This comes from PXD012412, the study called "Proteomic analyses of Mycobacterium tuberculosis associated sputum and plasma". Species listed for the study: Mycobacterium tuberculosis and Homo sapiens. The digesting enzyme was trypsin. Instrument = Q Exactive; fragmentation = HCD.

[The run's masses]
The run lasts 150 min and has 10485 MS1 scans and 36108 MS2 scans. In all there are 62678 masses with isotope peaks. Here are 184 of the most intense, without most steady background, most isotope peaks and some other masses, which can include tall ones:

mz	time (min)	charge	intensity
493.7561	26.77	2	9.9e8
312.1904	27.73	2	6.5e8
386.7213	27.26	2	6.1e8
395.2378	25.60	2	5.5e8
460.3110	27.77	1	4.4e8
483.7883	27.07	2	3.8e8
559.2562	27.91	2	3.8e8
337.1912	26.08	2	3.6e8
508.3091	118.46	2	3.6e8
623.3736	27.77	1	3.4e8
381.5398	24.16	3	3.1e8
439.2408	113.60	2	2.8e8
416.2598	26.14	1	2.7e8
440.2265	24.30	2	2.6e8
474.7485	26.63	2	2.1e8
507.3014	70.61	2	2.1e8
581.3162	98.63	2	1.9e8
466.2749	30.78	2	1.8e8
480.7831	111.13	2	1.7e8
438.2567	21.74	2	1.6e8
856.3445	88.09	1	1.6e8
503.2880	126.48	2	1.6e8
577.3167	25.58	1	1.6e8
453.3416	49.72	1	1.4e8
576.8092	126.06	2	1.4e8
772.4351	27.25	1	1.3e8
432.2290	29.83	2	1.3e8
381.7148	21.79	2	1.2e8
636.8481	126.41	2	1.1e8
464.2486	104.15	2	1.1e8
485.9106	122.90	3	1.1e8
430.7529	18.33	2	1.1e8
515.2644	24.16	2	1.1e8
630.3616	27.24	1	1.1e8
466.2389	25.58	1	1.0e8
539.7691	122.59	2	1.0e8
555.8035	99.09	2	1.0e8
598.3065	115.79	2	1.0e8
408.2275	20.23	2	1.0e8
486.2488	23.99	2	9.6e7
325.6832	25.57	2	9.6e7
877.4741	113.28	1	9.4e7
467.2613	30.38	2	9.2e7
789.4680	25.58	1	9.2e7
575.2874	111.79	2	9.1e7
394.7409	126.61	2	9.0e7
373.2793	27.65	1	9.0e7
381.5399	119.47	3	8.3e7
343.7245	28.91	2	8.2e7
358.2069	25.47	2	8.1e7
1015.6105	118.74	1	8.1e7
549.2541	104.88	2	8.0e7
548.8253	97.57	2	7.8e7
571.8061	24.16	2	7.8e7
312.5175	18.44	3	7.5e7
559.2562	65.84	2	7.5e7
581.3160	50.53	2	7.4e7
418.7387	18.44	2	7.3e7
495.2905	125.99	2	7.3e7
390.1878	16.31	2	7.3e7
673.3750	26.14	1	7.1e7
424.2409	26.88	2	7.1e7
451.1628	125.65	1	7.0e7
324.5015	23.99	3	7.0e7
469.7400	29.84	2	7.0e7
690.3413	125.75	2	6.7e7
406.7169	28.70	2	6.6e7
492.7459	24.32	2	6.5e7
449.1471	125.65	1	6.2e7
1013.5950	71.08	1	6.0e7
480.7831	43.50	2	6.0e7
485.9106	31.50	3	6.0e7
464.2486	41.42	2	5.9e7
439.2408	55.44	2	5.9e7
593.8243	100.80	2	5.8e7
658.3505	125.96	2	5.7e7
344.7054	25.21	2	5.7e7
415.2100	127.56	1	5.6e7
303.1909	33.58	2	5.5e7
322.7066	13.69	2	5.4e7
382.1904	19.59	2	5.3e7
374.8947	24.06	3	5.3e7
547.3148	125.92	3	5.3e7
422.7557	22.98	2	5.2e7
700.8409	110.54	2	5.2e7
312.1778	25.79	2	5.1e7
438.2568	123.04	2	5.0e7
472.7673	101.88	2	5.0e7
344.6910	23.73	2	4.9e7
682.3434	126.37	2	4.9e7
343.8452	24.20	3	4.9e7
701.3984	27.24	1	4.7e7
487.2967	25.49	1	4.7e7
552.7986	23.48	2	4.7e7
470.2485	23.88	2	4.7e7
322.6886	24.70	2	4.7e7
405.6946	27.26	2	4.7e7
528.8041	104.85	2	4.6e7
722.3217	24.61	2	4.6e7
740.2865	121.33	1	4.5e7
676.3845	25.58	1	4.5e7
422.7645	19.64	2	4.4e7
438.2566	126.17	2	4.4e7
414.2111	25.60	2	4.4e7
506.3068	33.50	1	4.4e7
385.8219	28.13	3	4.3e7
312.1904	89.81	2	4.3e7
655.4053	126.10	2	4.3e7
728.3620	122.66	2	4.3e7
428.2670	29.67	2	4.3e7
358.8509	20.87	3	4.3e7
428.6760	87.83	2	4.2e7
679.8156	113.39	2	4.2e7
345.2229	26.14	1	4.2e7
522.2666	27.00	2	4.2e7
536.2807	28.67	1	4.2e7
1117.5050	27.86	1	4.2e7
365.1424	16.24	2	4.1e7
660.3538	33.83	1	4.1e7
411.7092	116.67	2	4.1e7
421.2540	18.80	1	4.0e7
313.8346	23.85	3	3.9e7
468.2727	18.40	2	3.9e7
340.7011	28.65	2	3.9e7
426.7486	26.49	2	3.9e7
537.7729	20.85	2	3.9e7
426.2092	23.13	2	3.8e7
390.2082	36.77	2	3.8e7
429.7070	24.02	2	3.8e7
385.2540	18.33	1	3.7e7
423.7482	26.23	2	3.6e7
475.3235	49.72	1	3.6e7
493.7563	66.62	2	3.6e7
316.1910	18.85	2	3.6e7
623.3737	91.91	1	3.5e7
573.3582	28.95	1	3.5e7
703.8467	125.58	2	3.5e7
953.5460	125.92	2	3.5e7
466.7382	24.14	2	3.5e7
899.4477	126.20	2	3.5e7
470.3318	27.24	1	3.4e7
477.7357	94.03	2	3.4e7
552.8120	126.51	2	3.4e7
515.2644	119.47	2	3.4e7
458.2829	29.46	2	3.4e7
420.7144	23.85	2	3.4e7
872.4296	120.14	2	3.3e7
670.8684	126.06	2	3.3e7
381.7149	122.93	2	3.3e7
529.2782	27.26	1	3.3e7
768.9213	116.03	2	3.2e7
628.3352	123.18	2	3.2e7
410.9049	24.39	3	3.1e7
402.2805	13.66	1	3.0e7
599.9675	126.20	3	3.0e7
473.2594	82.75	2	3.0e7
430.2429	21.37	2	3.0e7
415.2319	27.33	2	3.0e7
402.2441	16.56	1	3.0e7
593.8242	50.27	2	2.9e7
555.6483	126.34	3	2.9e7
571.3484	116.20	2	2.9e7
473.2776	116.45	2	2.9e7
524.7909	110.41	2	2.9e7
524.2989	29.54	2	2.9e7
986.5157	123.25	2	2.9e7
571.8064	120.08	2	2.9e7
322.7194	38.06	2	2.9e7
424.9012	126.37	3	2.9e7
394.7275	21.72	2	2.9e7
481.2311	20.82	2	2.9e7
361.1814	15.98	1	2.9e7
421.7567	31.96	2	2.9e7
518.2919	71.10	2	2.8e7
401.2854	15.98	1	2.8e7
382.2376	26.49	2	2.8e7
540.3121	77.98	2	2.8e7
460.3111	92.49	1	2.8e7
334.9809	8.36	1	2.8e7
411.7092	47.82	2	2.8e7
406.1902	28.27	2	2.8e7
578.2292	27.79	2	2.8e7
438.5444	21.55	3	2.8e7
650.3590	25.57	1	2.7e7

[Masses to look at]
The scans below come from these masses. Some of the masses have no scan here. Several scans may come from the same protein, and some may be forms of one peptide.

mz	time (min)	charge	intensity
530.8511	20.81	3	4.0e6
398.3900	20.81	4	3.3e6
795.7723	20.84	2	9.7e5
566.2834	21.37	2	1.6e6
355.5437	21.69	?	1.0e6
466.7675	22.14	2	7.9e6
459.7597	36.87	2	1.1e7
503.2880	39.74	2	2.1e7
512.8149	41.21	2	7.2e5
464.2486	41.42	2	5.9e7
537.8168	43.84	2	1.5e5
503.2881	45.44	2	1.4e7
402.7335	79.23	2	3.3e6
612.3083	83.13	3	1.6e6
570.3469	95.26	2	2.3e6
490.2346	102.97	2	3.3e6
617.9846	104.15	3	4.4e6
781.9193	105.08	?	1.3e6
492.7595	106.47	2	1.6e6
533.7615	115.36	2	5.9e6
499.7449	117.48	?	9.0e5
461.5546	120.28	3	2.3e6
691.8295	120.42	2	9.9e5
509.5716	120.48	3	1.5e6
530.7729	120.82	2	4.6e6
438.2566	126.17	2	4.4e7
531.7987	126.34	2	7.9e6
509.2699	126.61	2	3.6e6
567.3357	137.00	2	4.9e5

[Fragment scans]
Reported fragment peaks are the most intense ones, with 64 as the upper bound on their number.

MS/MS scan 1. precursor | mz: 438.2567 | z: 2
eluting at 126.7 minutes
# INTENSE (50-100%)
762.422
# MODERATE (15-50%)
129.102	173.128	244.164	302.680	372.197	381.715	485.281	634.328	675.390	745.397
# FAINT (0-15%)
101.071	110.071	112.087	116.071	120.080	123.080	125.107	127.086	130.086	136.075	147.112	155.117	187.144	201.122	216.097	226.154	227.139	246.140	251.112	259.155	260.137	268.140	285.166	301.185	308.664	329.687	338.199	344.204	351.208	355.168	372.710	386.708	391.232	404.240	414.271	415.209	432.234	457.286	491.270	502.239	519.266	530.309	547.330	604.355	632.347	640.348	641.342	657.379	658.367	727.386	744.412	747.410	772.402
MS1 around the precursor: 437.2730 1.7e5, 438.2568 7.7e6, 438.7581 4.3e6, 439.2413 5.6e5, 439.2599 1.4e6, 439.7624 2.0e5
Proposed peptides:
1. LSQRFPK (0.99)
What each peak is: [(147.112, "y1+"), (244.164, "y2+"), (391.232, "y3+"), (547.330, "y4+"), (675.390, "y5+"), (338.199, "y5++"), (762.422, "y6+"), (381.715, "y6++"), (201.122, "b2+"), (485.281, "b4+"), (632.347, "b5+"), (129.102, "y1-H2O+"), (130.086, "y1-NH3+"), (226.154, "y2-H2O+"), (227.139, "y2-NH3+"), (530.309, "y4-NH3+"), (658.367, "y5-NH3+"), (329.687, "y5-NH3++"), (744.412, "y6-H2O+"), (745.397, "y6-NH3+"), (372.710, "y6-H2O++"), (173.128, "a2+"), (301.185, "a3+"), (457.286, "a4+"), (604.355, "a5+"), (216.097, "internal-SQ"), (285.166, "internal-QR"), (372.197, "internal-SQR"), (432.234, "internal-QRF"), (519.266, "internal-SQRF"), (101.071, "Imm-Q"), (112.087, "Imm-R-NH3"), (120.080, "Imm-F")]

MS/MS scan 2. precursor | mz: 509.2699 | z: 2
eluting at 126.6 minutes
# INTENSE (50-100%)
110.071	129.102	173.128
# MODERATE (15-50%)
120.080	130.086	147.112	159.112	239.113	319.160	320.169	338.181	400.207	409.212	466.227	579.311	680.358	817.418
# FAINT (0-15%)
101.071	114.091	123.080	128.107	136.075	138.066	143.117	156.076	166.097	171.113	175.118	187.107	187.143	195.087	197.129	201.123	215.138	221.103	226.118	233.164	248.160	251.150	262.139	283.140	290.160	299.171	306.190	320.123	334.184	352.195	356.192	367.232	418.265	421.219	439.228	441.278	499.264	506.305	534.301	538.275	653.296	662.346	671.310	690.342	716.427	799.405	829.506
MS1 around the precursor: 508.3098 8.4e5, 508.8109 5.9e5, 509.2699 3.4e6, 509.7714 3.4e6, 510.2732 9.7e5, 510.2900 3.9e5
Proposed peptides:
1. SLHTLFGDK (0.99)
What each peak is: [(147.112, "y1+"), (262.139, "y2+"), (319.160, "y3+"), (466.227, "y4+"), (579.311, "y5+"), (290.160, "y5++"), (680.358, "y6+"), (817.418, "y7+"), (409.212, "y7++"), (201.123, "b2+"), (338.181, "b3+"), (439.228, "b4+"), (129.102, "y1-H2O+"), (130.086, "y1-NH3+"), (662.346, "y6-H2O+"), (799.405, "y7-H2O+"), (400.207, "y7-H2O++"), (320.169, "b3-H2O+"), (421.219, "b4-H2O+"), (534.301, "b5-H2O+"), (173.128, "a2+"), (187.143, "internal-TL-CO"), (197.129, "internal-TL-H2O"), (215.138, "internal-TL"), (221.103, "internal-HT-H2O"), (239.113, "internal-HT"), (251.150, "internal-LH"), (320.123, "internal-FGD"), (334.184, "internal-LHT-H2O"), (352.195, "internal-LHT"), (499.264, "internal-HTLF"), (110.071, "Imm-H"), (120.080, "Imm-F")]

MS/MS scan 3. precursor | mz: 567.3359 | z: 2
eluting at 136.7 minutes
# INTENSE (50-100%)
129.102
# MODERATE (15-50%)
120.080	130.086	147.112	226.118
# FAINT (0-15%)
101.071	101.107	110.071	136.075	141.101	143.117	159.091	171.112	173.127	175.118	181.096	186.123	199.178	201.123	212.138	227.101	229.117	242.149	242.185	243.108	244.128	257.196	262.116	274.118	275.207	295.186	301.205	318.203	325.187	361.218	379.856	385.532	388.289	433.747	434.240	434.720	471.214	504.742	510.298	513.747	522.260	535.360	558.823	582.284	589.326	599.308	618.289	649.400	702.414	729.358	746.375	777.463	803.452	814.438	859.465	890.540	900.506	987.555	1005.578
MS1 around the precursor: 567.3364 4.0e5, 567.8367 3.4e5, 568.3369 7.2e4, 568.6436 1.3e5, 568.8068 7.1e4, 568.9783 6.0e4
Proposed peptides:
1. KDLQNFLKK (0.99)
What each peak is: [(147.112, "y1+"), (275.207, "y2+"), (388.289, "y3+"), (535.360, "y4+"), (649.400, "y5+"), (777.463, "y6+"), (890.540, "y7+"), (1005.578, "y8+"), (244.128, "b2+"), (599.308, "b5+"), (746.375, "b6+"), (859.465, "b7+"), (987.555, "b8+"), (129.102, "y1-H2O+"), (130.086, "y1-NH3+"), (257.196, "y2-H2O+"), (226.118, "b2-H2O+"), (227.101, "b2-NH3+"), (582.284, "b5-NH3+"), (729.358, "b6-NH3+"), (101.107, "a1+"), (558.823, "precursor-NH3++"), (471.214, "internal-DLQN"), (101.071, "Imm-Q"), (120.080, "Imm-F")]

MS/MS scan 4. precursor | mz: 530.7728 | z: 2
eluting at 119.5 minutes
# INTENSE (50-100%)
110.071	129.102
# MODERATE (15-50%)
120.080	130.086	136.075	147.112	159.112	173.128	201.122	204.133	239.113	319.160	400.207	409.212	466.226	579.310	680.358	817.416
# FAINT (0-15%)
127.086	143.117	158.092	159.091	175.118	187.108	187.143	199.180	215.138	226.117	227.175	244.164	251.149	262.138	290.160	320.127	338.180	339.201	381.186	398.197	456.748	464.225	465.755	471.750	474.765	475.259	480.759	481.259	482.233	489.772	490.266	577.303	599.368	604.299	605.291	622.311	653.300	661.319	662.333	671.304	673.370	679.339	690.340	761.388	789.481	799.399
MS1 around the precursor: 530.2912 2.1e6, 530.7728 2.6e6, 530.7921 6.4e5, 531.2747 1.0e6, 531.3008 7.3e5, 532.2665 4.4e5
Compared with scan 2, the neutral mass is about 43.01 Da heavier. Shared peaks include scan 2's y2+, y3+, y4+, y5+, y5++, y6+, y7+ and y7++. Shifted by that mass: that scan's b3+ to 381.186, b4+ to 482.233.
Proposed peptides:
1. (carb)-SLHTLFGDK (0.90)
What each peak is: [(147.112, "y1+"), (262.138, "y2+"), (319.160, "y3+"), (466.226, "y4+"), (579.310, "y5+"), (290.160, "y5++"), (680.358, "y6+"), (817.416, "y7+"), (409.212, "y7++"), (465.755, "y8++"), (381.186, "b3+"), (482.233, "b4+"), (799.399, "b7+"), (400.207, "b7++"), (129.102, "y1-H2O+"), (130.086, "y1-NH3+"), (456.748, "y8-H2O++"), (226.117, "b2-H2O+"), (464.225, "b4-H2O+"), (577.303, "b5-H2O+"), (187.143, "internal-TL-CO"), (215.138, "internal-TL"), (239.113, "internal-HT"), (251.149, "internal-LH"), (110.071, "Imm-H"), (120.080, "Imm-F")]

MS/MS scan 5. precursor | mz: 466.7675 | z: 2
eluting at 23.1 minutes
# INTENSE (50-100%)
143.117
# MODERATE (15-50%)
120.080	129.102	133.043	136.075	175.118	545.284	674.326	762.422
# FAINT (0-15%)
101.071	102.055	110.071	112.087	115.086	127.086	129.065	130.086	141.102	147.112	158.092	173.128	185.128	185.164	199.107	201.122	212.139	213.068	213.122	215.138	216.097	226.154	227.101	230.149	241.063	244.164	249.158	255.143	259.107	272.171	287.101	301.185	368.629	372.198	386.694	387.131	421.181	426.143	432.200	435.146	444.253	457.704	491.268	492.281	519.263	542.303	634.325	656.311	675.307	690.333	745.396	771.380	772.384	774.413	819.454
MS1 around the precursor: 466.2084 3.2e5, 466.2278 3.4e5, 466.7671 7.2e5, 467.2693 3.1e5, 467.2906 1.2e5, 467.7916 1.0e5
Against scan 1, this peptide measures about 57.02 Da heavier. The peaks in common include scan 1's y1+, y2+ and y6+. Shifted by that mass: scan 1's b4+ to 542.303.
Proposed peptides:
1. (cam)-LSQRFPK (0.60)
What each peak is: [(147.112, "y1+"), (244.164, "y2+"), (762.422, "y6+"), (542.303, "b4+"), (129.102, "y1-H2O+"), (130.086, "y1-NH3+"), (226.154, "y2-H2O+"), (745.396, "y6-NH3+"), (143.117, "a1+"), (230.149, "a2+"), (372.198, "internal-SQR"), (101.071, "Imm-Q"), (112.087, "Imm-R-NH3"), (120.080, "Imm-F")]

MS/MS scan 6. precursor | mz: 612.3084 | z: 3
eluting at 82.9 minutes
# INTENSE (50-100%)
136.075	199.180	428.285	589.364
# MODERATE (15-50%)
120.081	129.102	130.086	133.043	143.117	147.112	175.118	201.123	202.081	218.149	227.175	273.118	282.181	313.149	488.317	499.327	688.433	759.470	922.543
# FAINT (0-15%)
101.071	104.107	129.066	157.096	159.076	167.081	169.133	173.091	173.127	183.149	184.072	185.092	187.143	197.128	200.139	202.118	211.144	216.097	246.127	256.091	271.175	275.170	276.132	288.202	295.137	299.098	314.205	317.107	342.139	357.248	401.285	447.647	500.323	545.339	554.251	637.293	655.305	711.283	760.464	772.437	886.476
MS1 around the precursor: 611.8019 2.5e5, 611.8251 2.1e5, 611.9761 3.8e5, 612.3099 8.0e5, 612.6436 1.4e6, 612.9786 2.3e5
Proposed peptides:
1. (pyro)-QEPSQGTTTYAVTSILR (0.99)
What each peak is: [(175.118, "y1+"), (288.202, "y2+"), (401.285, "y3+"), (488.317, "y4+"), (589.364, "y5+"), (688.433, "y6+"), (759.470, "y7+"), (271.175, "y2-NH3+"), (273.118, "internal-SQG"), (295.137, "internal-PSQ-H2O"), (313.149, "internal-PSQ"), (314.205, "internal-SIL"), (101.071, "Imm-Q"), (136.075, "Imm-Y")]

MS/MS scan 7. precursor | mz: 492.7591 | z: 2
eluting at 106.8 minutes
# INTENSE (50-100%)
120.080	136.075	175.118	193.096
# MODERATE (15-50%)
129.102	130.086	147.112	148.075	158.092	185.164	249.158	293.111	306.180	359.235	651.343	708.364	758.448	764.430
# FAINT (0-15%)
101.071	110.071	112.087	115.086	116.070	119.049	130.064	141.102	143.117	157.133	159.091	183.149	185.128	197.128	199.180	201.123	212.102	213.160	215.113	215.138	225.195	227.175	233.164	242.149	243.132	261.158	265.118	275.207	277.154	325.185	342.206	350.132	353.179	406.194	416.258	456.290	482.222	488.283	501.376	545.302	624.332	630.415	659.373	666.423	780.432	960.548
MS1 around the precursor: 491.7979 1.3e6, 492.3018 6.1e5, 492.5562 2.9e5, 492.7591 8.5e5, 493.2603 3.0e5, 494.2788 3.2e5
Proposed peptides:
1. (cam)-YLYEIAR (0.40)
What each peak is: [(175.118, "y1+"), (359.235, "y3+"), (488.283, "y4+"), (651.343, "y5+"), (764.430, "y6+"), (158.092, "y1-NH3+"), (193.096, "a1+"), (306.180, "a2+"), (406.194, "internal-LYE"), (112.087, "Imm-R-NH3"), (136.075, "Imm-Y")]

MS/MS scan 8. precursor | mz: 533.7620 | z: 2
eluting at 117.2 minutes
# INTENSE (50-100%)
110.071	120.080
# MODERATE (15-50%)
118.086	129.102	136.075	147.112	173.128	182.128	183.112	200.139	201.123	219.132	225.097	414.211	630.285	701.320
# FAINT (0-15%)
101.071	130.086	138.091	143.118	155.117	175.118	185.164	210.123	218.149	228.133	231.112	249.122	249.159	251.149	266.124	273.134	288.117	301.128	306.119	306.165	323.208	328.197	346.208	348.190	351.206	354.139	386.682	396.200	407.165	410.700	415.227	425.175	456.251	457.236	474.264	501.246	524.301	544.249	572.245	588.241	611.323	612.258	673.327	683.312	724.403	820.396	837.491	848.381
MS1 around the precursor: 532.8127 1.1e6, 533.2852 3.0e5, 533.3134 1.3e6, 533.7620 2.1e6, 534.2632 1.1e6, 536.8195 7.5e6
Proposed peptides:
1. LYHSEAFTV (0.99)
What each peak is: [(118.086, "y1+"), (219.132, "y2+"), (414.211, "b3+"), (501.246, "b4+"), (630.285, "b5+"), (701.320, "b6+"), (848.381, "b7+"), (201.123, "y2-H2O+"), (348.190, "y3-H2O+"), (386.682, "y7-H2O++"), (396.200, "b3-H2O+"), (683.312, "b6-H2O+"), (249.159, "a2+"), (673.327, "a6+"), (820.396, "a7+"), (225.097, "internal-HS"), (231.112, "internal-FT-H2O"), (249.122, "internal-FT"), (273.134, "internal-YH-CO"), (288.117, "internal-SEA"), (301.128, "internal-YH"), (354.139, "internal-HSE"), (425.175, "internal-HSEA"), (110.071, "Imm-H"), (120.080, "Imm-F"), (136.075, "Imm-Y")]

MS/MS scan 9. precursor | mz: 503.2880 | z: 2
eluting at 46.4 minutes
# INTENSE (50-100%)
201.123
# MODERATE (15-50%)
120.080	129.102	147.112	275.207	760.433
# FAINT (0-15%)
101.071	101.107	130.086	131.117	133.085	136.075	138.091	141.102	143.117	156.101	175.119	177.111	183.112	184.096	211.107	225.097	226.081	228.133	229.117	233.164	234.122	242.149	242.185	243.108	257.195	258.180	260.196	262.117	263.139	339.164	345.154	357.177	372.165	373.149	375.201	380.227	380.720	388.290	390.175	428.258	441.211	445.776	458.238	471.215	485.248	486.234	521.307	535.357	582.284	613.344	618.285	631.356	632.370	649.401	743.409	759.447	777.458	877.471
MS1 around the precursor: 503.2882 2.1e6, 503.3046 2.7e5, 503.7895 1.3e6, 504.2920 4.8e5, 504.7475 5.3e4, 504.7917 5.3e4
Relative to scan 3, the neutral mass is about 128.10 Da lighter. The peaks in common include scan 3's y1+, y2+, y3+, y4+, y5+ and y6+. Moved by the same mass: scan 3's b5+ to 471.215 (b4+ here), b6+ to 618.285 (b5+ here).
Proposed peptides:
1. DLQNFLKK (0.99)
What each peak is: [(147.112, "y1+"), (275.207, "y2+"), (388.290, "y3+"), (535.357, "y4+"), (649.401, "y5+"), (777.458, "y6+"), (445.776, "y7++"), (229.117, "b2+"), (357.177, "b3+"), (471.215, "b4+"), (618.285, "b5+"), (129.102, "y1-H2O+"), (130.086, "y1-NH3+"), (257.195, "y2-H2O+"), (258.180, "y2-NH3+"), (632.370, "y5-NH3+"), (760.433, "y6-NH3+"), (380.720, "y6-NH3++"), (211.107, "b2-H2O+"), (339.164, "b3-H2O+"), (201.123, "a2+"), (234.122, "internal-NF-CO"), (242.149, "internal-LQ"), (242.185, "internal-LK"), (243.108, "internal-QN"), (262.117, "internal-NF"), (375.201, "internal-NFL"), (390.175, "internal-QNF"), (101.071, "Imm-Q"), (101.107, "Imm-K"), (120.080, "Imm-F")]

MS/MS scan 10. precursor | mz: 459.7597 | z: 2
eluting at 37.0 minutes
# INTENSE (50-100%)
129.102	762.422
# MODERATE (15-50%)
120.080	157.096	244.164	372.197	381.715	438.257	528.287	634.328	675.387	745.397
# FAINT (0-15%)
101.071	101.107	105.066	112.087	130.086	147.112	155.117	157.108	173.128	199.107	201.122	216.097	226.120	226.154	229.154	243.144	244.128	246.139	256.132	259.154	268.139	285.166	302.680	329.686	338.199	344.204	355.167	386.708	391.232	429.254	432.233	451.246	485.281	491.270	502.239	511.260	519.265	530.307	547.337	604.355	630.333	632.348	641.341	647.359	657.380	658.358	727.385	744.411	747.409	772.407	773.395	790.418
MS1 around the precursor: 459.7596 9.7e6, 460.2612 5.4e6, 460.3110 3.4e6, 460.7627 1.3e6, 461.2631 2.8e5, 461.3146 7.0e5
Relative to scan 1, the neutral mass is about 43.01 Da heavier. Shared peaks include scan 1's y1+, y2+, y3+, y4+, y5+, y5++, y6+ and y6++. Moved by the same mass: scan 1's b2+ to 244.128, b4+ to 528.287.
Proposed peptides:
1. (carb)-LSQRFPK (0.85)
What each peak is: [(147.112, "y1+"), (244.164, "y2+"), (391.232, "y3+"), (547.337, "y4+"), (675.387, "y5+"), (338.199, "y5++"), (762.422, "y6+"), (381.715, "y6++"), (157.096, "b1+"), (244.128, "b2+"), (528.287, "b4+"), (772.407, "b6+"), (386.708, "b6++"), (130.086, "y1-NH3+"), (226.154, "y2-H2O+"), (530.307, "y4-NH3+"), (658.358, "y5-NH3+"), (329.686, "y5-NH3++"), (744.411, "y6-H2O+"), (745.397, "y6-NH3+"), (226.120, "b2-H2O+"), (511.260, "b4-NH3+"), (256.132, "b4-NH3++"), (129.102, "a1+"), (451.246, "precursor-NH3++"), (216.097, "internal-SQ"), (285.166, "internal-QR"), (372.197, "internal-SQR"), (432.233, "internal-QRF"), (519.265, "internal-SQRF"), (101.071, "Imm-Q"), (101.107, "Imm-K"), (112.087, "Imm-R-NH3"), (120.080, "Imm-F")]

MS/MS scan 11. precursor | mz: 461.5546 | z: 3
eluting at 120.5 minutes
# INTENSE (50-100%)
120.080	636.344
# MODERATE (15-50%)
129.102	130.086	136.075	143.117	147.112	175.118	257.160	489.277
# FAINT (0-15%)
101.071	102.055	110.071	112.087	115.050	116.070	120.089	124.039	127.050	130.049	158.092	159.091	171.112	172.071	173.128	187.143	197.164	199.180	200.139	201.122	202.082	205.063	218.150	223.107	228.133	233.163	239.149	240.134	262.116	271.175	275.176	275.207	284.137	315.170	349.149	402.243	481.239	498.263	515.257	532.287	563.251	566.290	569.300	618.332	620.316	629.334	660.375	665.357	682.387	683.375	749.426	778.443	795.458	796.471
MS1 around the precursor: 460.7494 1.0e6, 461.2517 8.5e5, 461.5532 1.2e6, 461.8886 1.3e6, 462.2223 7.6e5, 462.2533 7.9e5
Proposed peptides: unknown

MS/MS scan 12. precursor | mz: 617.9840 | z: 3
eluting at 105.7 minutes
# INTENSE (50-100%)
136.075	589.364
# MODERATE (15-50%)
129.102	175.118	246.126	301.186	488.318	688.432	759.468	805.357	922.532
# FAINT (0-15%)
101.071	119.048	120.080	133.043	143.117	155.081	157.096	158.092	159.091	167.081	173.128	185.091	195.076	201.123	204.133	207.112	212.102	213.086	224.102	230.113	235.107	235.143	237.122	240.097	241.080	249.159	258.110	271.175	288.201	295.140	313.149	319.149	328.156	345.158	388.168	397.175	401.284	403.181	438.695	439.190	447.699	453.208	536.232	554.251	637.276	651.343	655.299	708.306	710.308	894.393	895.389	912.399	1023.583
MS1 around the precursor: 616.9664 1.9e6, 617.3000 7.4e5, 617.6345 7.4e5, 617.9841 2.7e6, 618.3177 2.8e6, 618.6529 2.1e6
Relative to scan 6, the neutral mass is about 17.03 Da heavier. Recurring here: scan 6's y1+, y2+, y3+, y4+, y5+, y6+ and y7+.
Proposed peptides:
1. QEPSQGTTTYAVTSILR (0.99)
What each peak is: [(175.118, "y1+"), (288.201, "y2+"), (401.284, "y3+"), (488.318, "y4+"), (589.364, "y5+"), (688.432, "y6+"), (759.468, "y7+"), (922.532, "y8+"), (1023.583, "y9+"), (258.110, "b2+"), (158.092, "y1-NH3+"), (271.175, "y2-NH3+"), (240.097, "b2-H2O+"), (241.080, "b2-NH3+"), (710.308, "b7-H2O+"), (912.399, "b9-H2O+"), (101.071, "a1+"), (230.113, "a2+"), (157.096, "internal-PS-CO"), (167.081, "internal-PS-H2O"), (173.128, "internal-VT-CO"), (185.091, "internal-PS"), (201.123, "internal-VT"), (207.112, "internal-YA-CO"), (235.107, "internal-YA"), (295.140, "internal-PSQ-H2O"), (313.149, "internal-PSQ"), (136.075, "Imm-Y")]

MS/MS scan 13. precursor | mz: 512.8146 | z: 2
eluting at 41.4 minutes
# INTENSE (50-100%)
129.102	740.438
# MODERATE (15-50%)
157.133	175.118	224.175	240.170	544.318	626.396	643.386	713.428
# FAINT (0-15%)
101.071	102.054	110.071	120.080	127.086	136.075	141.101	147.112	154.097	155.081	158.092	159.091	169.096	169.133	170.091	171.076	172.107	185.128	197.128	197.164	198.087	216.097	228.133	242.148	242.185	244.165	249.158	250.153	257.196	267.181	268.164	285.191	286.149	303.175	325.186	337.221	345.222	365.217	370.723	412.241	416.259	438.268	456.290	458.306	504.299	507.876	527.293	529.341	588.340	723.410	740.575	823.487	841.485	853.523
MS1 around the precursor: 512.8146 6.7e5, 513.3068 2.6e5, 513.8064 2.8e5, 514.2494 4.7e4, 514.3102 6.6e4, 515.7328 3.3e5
Proposed peptides:
1. (carb)-KLNIGPAIR (0.90)
What each peak is: [(175.118, "y1+"), (456.290, "y4+"), (626.396, "y6+"), (740.438, "y7+"), (370.723, "y7++"), (853.523, "y8+"), (172.107, "b1+"), (285.191, "b2+"), (158.092, "y1-NH3+"), (723.410, "y7-NH3+"), (267.181, "b2-H2O+"), (268.164, "b2-NH3+"), (325.186, "b6-NH3++"), (257.196, "a2+"), (504.299, "precursor-NH3++")]

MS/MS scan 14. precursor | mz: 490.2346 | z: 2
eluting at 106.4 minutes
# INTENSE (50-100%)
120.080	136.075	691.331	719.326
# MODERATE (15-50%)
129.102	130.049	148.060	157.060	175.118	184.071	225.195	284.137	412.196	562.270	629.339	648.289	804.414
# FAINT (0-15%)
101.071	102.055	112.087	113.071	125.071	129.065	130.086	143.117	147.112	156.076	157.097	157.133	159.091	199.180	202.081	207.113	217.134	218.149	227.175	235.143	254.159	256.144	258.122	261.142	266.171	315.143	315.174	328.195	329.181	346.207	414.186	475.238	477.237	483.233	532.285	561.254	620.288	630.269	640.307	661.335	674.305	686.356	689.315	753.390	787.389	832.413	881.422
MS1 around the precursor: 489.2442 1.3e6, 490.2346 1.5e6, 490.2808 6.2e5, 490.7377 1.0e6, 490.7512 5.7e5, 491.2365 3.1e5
Proposed peptides:
1. RPC(cam)FSALE (0.99)
What each peak is: [(148.060, "y1+"), (261.142, "y2+"), (254.159, "b2+"), (414.186, "b3+"), (561.254, "b4+"), (648.289, "b5+"), (719.326, "b6+"), (832.413, "b7+"), (130.049, "y1-H2O+"), (630.269, "b5-H2O+"), (620.288, "a5+"), (691.331, "a6+"), (804.414, "a7+"), (102.055, "Imm-E"), (112.087, "Imm-R-NH3"), (120.080, "Imm-F")]

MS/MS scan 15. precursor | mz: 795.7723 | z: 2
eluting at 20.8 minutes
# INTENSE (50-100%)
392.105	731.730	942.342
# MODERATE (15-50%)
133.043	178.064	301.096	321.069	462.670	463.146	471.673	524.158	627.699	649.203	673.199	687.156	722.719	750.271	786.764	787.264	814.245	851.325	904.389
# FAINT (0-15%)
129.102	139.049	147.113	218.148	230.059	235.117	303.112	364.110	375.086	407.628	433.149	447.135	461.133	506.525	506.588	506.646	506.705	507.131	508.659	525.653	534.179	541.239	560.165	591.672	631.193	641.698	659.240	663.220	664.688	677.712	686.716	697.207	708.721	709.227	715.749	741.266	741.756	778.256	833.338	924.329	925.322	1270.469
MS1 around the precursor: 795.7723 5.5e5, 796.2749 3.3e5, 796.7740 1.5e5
Proposed peptides:
1. C(cam)C(cam)AAADPHEC(cam)YAK, carrying a calcium ion in place of two protons (+37.947 Da) at an undetermined site (0.90)
What each peak is: [(147.113, "y1+"), (218.148, "y2+"), (541.239, "y4+"), (942.342, "y7+"), (471.673, "y7++"), (1270.469, "y11+"), (715.749, "y12++"), (321.069, "b2+"), (392.105, "b3+"), (463.146, "b4+"), (534.179, "b5+"), (649.203, "b6+"), (525.653, "b9++"), (722.719, "b12++"), (129.102, "y1-H2O+"), (924.329, "y7-H2O+"), (925.322, "y7-NH3+"), (462.670, "y7-H2O++"), (631.193, "b6-H2O+"), (433.149, "b8-H2O++"), (133.043, "a1+"), (364.110, "a3+"), (786.764, "precursor-H2O++"), (787.264, "precursor-NH3++"), (235.117, "internal-PH"), (303.112, "internal-C(cam)AA")]

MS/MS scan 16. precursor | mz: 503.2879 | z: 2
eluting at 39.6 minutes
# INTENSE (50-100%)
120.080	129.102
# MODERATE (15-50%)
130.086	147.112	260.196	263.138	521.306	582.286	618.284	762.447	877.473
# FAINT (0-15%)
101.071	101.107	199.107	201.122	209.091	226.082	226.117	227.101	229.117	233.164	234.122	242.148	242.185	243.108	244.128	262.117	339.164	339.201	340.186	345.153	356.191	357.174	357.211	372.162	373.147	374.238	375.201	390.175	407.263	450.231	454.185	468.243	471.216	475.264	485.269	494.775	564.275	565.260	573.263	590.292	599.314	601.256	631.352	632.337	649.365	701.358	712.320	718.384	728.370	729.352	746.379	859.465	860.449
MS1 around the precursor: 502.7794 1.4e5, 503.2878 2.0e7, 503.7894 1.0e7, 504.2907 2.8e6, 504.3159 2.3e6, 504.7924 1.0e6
Compared with scan 3, this peptide measures about 128.10 Da lighter. The peaks in common include that scan's b2+, b5+, b6+, b7+ and y1+. Shifted by that mass: scan 3's y3+ to 260.196 (y2+ here), y4+ to 407.263 (y3+ here), y5+ to 521.306 (y4+ here), y6+ to 649.365 (y5+ here), y7+ to 762.447 (y6+ here).
Proposed peptides:
1. KDLQNFLK (0.99)
What each peak is: [(147.112, "y1+"), (260.196, "y2+"), (407.263, "y3+"), (521.306, "y4+"), (649.365, "y5+"), (762.447, "y6+"), (877.473, "y7+"), (244.128, "b2+"), (357.211, "b3+"), (485.269, "b4+"), (599.314, "b5+"), (746.379, "b6+"), (859.465, "b7+"), (129.102, "y1-H2O+"), (130.086, "y1-NH3+"), (242.185, "y2-H2O+"), (632.337, "y5-NH3+"), (860.449, "y7-NH3+"), (226.117, "b2-H2O+"), (227.101, "b2-NH3+"), (339.201, "b3-H2O+"), (340.186, "b3-NH3+"), (468.243, "b4-NH3+"), (582.286, "b5-NH3+"), (728.370, "b6-H2O+"), (729.352, "b6-NH3+"), (101.107, "a1+"), (718.384, "a6+"), (494.775, "precursor-NH3++"), (201.122, "internal-DL-CO"), (229.117, "internal-DL"), (234.122, "internal-NF-CO"), (242.148, "internal-LQ"), (243.108, "internal-QN"), (262.117, "internal-NF"), (356.191, "internal-LQN"), (357.174, "internal-DLQ"), (375.201, "internal-NFL"), (390.175, "internal-QNF"), (471.216, "internal-DLQN"), (101.071, "Imm-Q"), (120.080, "Imm-F")]

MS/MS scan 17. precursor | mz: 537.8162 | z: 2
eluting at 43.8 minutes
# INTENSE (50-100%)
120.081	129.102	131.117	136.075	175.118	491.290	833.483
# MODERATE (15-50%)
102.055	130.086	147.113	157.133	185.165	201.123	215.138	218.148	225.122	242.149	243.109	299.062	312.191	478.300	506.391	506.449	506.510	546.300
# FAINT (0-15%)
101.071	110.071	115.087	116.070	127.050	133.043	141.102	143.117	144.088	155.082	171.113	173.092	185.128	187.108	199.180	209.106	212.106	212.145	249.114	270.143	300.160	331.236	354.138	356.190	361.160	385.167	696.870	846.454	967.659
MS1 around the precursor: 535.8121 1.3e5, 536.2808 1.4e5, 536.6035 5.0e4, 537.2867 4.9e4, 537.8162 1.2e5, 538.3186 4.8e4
Proposed peptides:
1. LQNQLFIAK (0.99)
What each peak is: [(147.113, "y1+"), (218.148, "y2+"), (331.236, "y3+"), (478.300, "y4+"), (833.483, "y7+"), (242.149, "b2+"), (356.190, "b3+"), (129.102, "y1-H2O+"), (130.086, "y1-NH3+"), (201.123, "y2-NH3+"), (225.122, "b2-NH3+"), (101.071, "Imm-Q"), (120.081, "Imm-F")]

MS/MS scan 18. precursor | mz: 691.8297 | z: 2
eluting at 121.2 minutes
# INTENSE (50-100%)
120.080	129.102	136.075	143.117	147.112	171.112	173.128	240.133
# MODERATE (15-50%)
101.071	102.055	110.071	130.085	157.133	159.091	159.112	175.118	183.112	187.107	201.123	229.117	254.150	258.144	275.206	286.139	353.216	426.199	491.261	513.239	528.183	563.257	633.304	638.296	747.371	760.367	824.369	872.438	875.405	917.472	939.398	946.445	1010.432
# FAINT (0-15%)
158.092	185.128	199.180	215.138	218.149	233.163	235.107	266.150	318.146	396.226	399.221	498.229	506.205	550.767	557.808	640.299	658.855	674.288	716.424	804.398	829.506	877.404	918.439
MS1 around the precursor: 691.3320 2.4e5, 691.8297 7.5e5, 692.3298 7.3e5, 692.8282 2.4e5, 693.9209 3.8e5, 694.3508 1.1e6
Proposed peptides:
1. LGM(ox)FNIQHC(triox)KK (0.90)
What each peak is: [(147.112, "y1+"), (275.206, "y2+"), (426.199, "y3+"), (563.257, "y4+"), (804.398, "y6+"), (918.439, "y7+"), (171.112, "b2+"), (318.146, "b3+"), (129.102, "y1-H2O+"), (130.085, "y1-NH3+"), (674.288, "y5-NH3+"), (254.150, "b3-CH4SO+"), (143.117, "a2+"), (101.071, "Imm-Q"), (110.071, "Imm-H"), (120.080, "Imm-F")]

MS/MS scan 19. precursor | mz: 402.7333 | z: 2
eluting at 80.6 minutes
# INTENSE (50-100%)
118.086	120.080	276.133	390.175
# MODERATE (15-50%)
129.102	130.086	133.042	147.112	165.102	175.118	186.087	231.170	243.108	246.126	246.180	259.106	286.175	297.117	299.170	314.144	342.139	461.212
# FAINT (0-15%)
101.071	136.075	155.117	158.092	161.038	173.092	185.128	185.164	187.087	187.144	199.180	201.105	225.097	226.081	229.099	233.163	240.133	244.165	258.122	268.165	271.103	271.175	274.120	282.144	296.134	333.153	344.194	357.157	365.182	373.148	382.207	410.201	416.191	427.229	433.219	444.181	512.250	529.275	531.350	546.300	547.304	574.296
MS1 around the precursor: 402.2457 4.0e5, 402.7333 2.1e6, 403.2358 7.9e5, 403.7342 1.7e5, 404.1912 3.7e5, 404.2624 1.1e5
Proposed peptides:
1. C(cam)LTAIVK (0.90)
What each peak is: [(147.112, "y1+"), (246.180, "y2+"), (531.350, "y5+"), (274.120, "b2+"), (129.102, "y1-H2O+"), (130.086, "y1-NH3+"), (357.157, "b3-H2O+"), (133.042, "a1+"), (246.126, "a2+")]

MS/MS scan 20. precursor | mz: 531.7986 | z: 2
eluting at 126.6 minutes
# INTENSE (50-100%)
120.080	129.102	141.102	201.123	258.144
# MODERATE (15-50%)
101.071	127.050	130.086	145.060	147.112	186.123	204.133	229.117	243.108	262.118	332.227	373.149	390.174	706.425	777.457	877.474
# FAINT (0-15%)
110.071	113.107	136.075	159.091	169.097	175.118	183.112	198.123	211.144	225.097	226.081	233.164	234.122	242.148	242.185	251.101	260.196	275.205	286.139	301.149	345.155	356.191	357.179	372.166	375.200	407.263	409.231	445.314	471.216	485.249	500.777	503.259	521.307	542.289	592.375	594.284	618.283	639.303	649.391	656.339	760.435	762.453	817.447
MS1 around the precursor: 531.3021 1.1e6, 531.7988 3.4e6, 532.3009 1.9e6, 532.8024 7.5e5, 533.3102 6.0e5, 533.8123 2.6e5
Proposed peptides:
1. (cam)-KDLQNFLK (0.50)
2. K(cam)DLQNFLK (0.25)
What each peak is under the best match: [(147.112, "y1+"), (260.196, "y2+"), (407.263, "y3+"), (521.307, "y4+"), (762.453, "y6+"), (877.474, "y7+"), (186.123, "b1+"), (301.149, "b2+"), (542.289, "b4+"), (656.339, "b5+"), (129.102, "y1-H2O+"), (130.086, "y1-NH3+"), (242.185, "y2-H2O+"), (639.303, "b5-NH3+"), (356.191, "internal-LQN"), (375.200, "internal-NFL"), (390.174, "internal-QNF"), (471.216, "internal-DLQN"), (503.259, "internal-LQNF"), (101.071, "Imm-Q"), (120.080, "Imm-F")]

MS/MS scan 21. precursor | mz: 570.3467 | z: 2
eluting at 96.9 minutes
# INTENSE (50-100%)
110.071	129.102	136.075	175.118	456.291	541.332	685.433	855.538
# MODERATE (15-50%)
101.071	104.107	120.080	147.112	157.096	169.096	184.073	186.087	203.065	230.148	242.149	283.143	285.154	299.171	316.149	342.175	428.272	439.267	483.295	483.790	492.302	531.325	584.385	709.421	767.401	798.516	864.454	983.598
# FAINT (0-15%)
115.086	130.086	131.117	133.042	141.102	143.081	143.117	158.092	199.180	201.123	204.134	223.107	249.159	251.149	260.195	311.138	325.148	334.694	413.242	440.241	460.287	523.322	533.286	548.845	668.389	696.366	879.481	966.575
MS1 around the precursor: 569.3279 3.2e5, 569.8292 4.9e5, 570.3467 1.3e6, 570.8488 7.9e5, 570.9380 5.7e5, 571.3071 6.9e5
Proposed peptides:
1. (carb)-QLGLPTALKR (0.30)
What each peak is: [(175.118, "y1+"), (685.433, "y6+"), (798.516, "y7+"), (855.538, "y8+"), (428.272, "y8++"), (285.154, "b2+"), (342.175, "b3+"), (483.295, "b9++"), (158.092, "y1-NH3+"), (325.148, "b3-NH3+"), (101.071, "Imm-Q")]

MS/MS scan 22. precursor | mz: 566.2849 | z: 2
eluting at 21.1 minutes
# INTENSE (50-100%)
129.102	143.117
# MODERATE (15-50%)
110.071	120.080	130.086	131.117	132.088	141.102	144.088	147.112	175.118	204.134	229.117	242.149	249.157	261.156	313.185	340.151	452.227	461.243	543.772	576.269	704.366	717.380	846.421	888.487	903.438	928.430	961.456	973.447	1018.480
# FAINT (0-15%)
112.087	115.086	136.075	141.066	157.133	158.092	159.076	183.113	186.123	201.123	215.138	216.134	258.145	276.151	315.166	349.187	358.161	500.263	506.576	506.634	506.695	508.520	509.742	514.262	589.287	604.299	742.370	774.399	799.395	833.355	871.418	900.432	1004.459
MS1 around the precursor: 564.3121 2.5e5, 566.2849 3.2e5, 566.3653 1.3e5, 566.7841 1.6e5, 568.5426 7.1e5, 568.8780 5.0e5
Proposed peptides:
1. LDE(cam)LRDEGK (0.50)
2. LDELRD(cam)EGK (0.15)
What each peak is under the best match: [(147.112, "y1+"), (204.134, "y2+"), (604.299, "y5+"), (717.380, "y6+"), (903.438, "y7+"), (452.227, "y7++"), (1018.480, "y8+"), (509.742, "y8++"), (229.117, "b2+"), (799.395, "b6+"), (928.430, "b7+"), (129.102, "y1-H2O+"), (130.086, "y1-NH3+"), (186.123, "y2-H2O+"), (315.166, "y3-H2O+"), (201.123, "a2+"), (900.432, "a7+"), (514.262, "internal-LRDE"), (112.087, "Imm-R-NH3")]

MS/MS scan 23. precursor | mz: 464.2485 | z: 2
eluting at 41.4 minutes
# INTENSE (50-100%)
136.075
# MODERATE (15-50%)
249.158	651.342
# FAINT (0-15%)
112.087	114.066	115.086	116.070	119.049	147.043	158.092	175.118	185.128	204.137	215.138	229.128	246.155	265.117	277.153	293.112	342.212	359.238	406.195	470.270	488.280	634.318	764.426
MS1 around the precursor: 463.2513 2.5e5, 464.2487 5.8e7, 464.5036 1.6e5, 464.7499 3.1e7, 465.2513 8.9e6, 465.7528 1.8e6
Proposed peptides:
1. YLYEIAR (0.99)
What each peak is: [(175.118, "y1+"), (246.155, "y2+"), (359.238, "y3+"), (488.280, "y4+"), (651.342, "y5+"), (764.426, "y6+"), (277.153, "b2+"), (158.092, "y1-NH3+"), (229.128, "y2-NH3+"), (342.212, "y3-NH3+"), (470.270, "y4-H2O+"), (634.318, "y5-NH3+"), (249.158, "a2+"), (185.128, "internal-IA"), (265.117, "internal-YE-CO"), (293.112, "internal-YE"), (406.195, "internal-LYE"), (112.087, "Imm-R-NH3"), (136.075, "Imm-Y")]

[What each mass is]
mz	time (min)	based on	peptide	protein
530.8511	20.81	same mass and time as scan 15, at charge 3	C(cam)C(cam)AAADPHEC(cam)YAK plus a calcium ion in place of two protons (+37.947 Da), site not determined	ALB
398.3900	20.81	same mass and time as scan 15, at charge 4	C(cam)C(cam)AAADPHEC(cam)YAK + a calcium ion in place of two protons (+37.947 Da) (site open)	ALB
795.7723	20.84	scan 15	C(cam)C(cam)AAADPHEC(cam)YAK with a calcium ion in place of two protons (+37.947 Da); the site is not settled	ALB
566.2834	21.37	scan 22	LDE(cam)LRDEGK (uncertain)	ALB, if the peptide is right
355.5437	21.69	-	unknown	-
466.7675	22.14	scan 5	(cam)-LSQRFPK (uncertain)	ALB, if the peptide is right
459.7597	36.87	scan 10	(carb)-LSQRFPK	ALB
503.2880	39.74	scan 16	KDLQNFLK	S100A9
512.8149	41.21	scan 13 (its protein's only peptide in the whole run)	(carb)-KLNIGPAIR	BOLL (rests on one peptide)
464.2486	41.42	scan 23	YLYEIAR	ALB
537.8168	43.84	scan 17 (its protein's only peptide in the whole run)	LQNQLFIAK	P2RY13 (rests on one peptide)
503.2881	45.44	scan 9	DLQNFLKK	S100A9
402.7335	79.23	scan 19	C(cam)LTAIVK	ANXA1
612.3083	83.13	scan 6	(pyro)-QEPSQGTTTYAVTSILR	Immunoglobulin alpha-2 heavy chain (P0DOX2) (or a close relative)
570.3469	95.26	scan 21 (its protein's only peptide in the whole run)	(carb)-QLGLPTALKR (only a guess)	MRTO4, if the peptide is right (rests on one peptide)
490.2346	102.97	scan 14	RPC(cam)FSALE	ALB
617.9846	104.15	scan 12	QEPSQGTTTYAVTSILR	Immunoglobulin alpha-2 heavy chain (P0DOX2) (or a close relative)
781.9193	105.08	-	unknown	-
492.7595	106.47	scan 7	(cam)-YLYEIAR (only a guess)	ALB, if the peptide is right
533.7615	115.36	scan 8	LYHSEAFTV	SERPINA1
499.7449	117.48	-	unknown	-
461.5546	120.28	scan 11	unknown	-
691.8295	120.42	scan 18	LGM(ox)FNIQHC(triox)KK	SERPINA1
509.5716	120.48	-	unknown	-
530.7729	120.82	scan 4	(carb)-SLHTLFGDK	ALB
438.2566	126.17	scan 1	LSQRFPK	ALB
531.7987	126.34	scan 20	(cam)-KDLQNFLK (only a guess)	S100A9, if the peptide is right
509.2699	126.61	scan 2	SLHTLFGDK	ALB
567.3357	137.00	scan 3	KDLQNFLKK	S100A9

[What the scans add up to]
- Scans 1, 2, 4, 10, 14, 15 and 23: 5 peptides of Albumin (ALB, P02768). These scans cover residues 89-97, 162-168, 243-249, 384-396 and 509-516 of its 609 residues. Scans 5, 7 and 22 may belong here too.
- Scans 3, 9 and 16: 3 peptides of Protein S100-A9 (S100A9, P06702). These scans cover residues 43-51 of its 114 residues. Scan 20 may belong here too.
- Scans 8 and 18: 2 peptides of Alpha-1-antitrypsin (SERPINA1, P01009). These scans cover residues 161-169 and 248-258 of its 418 residues.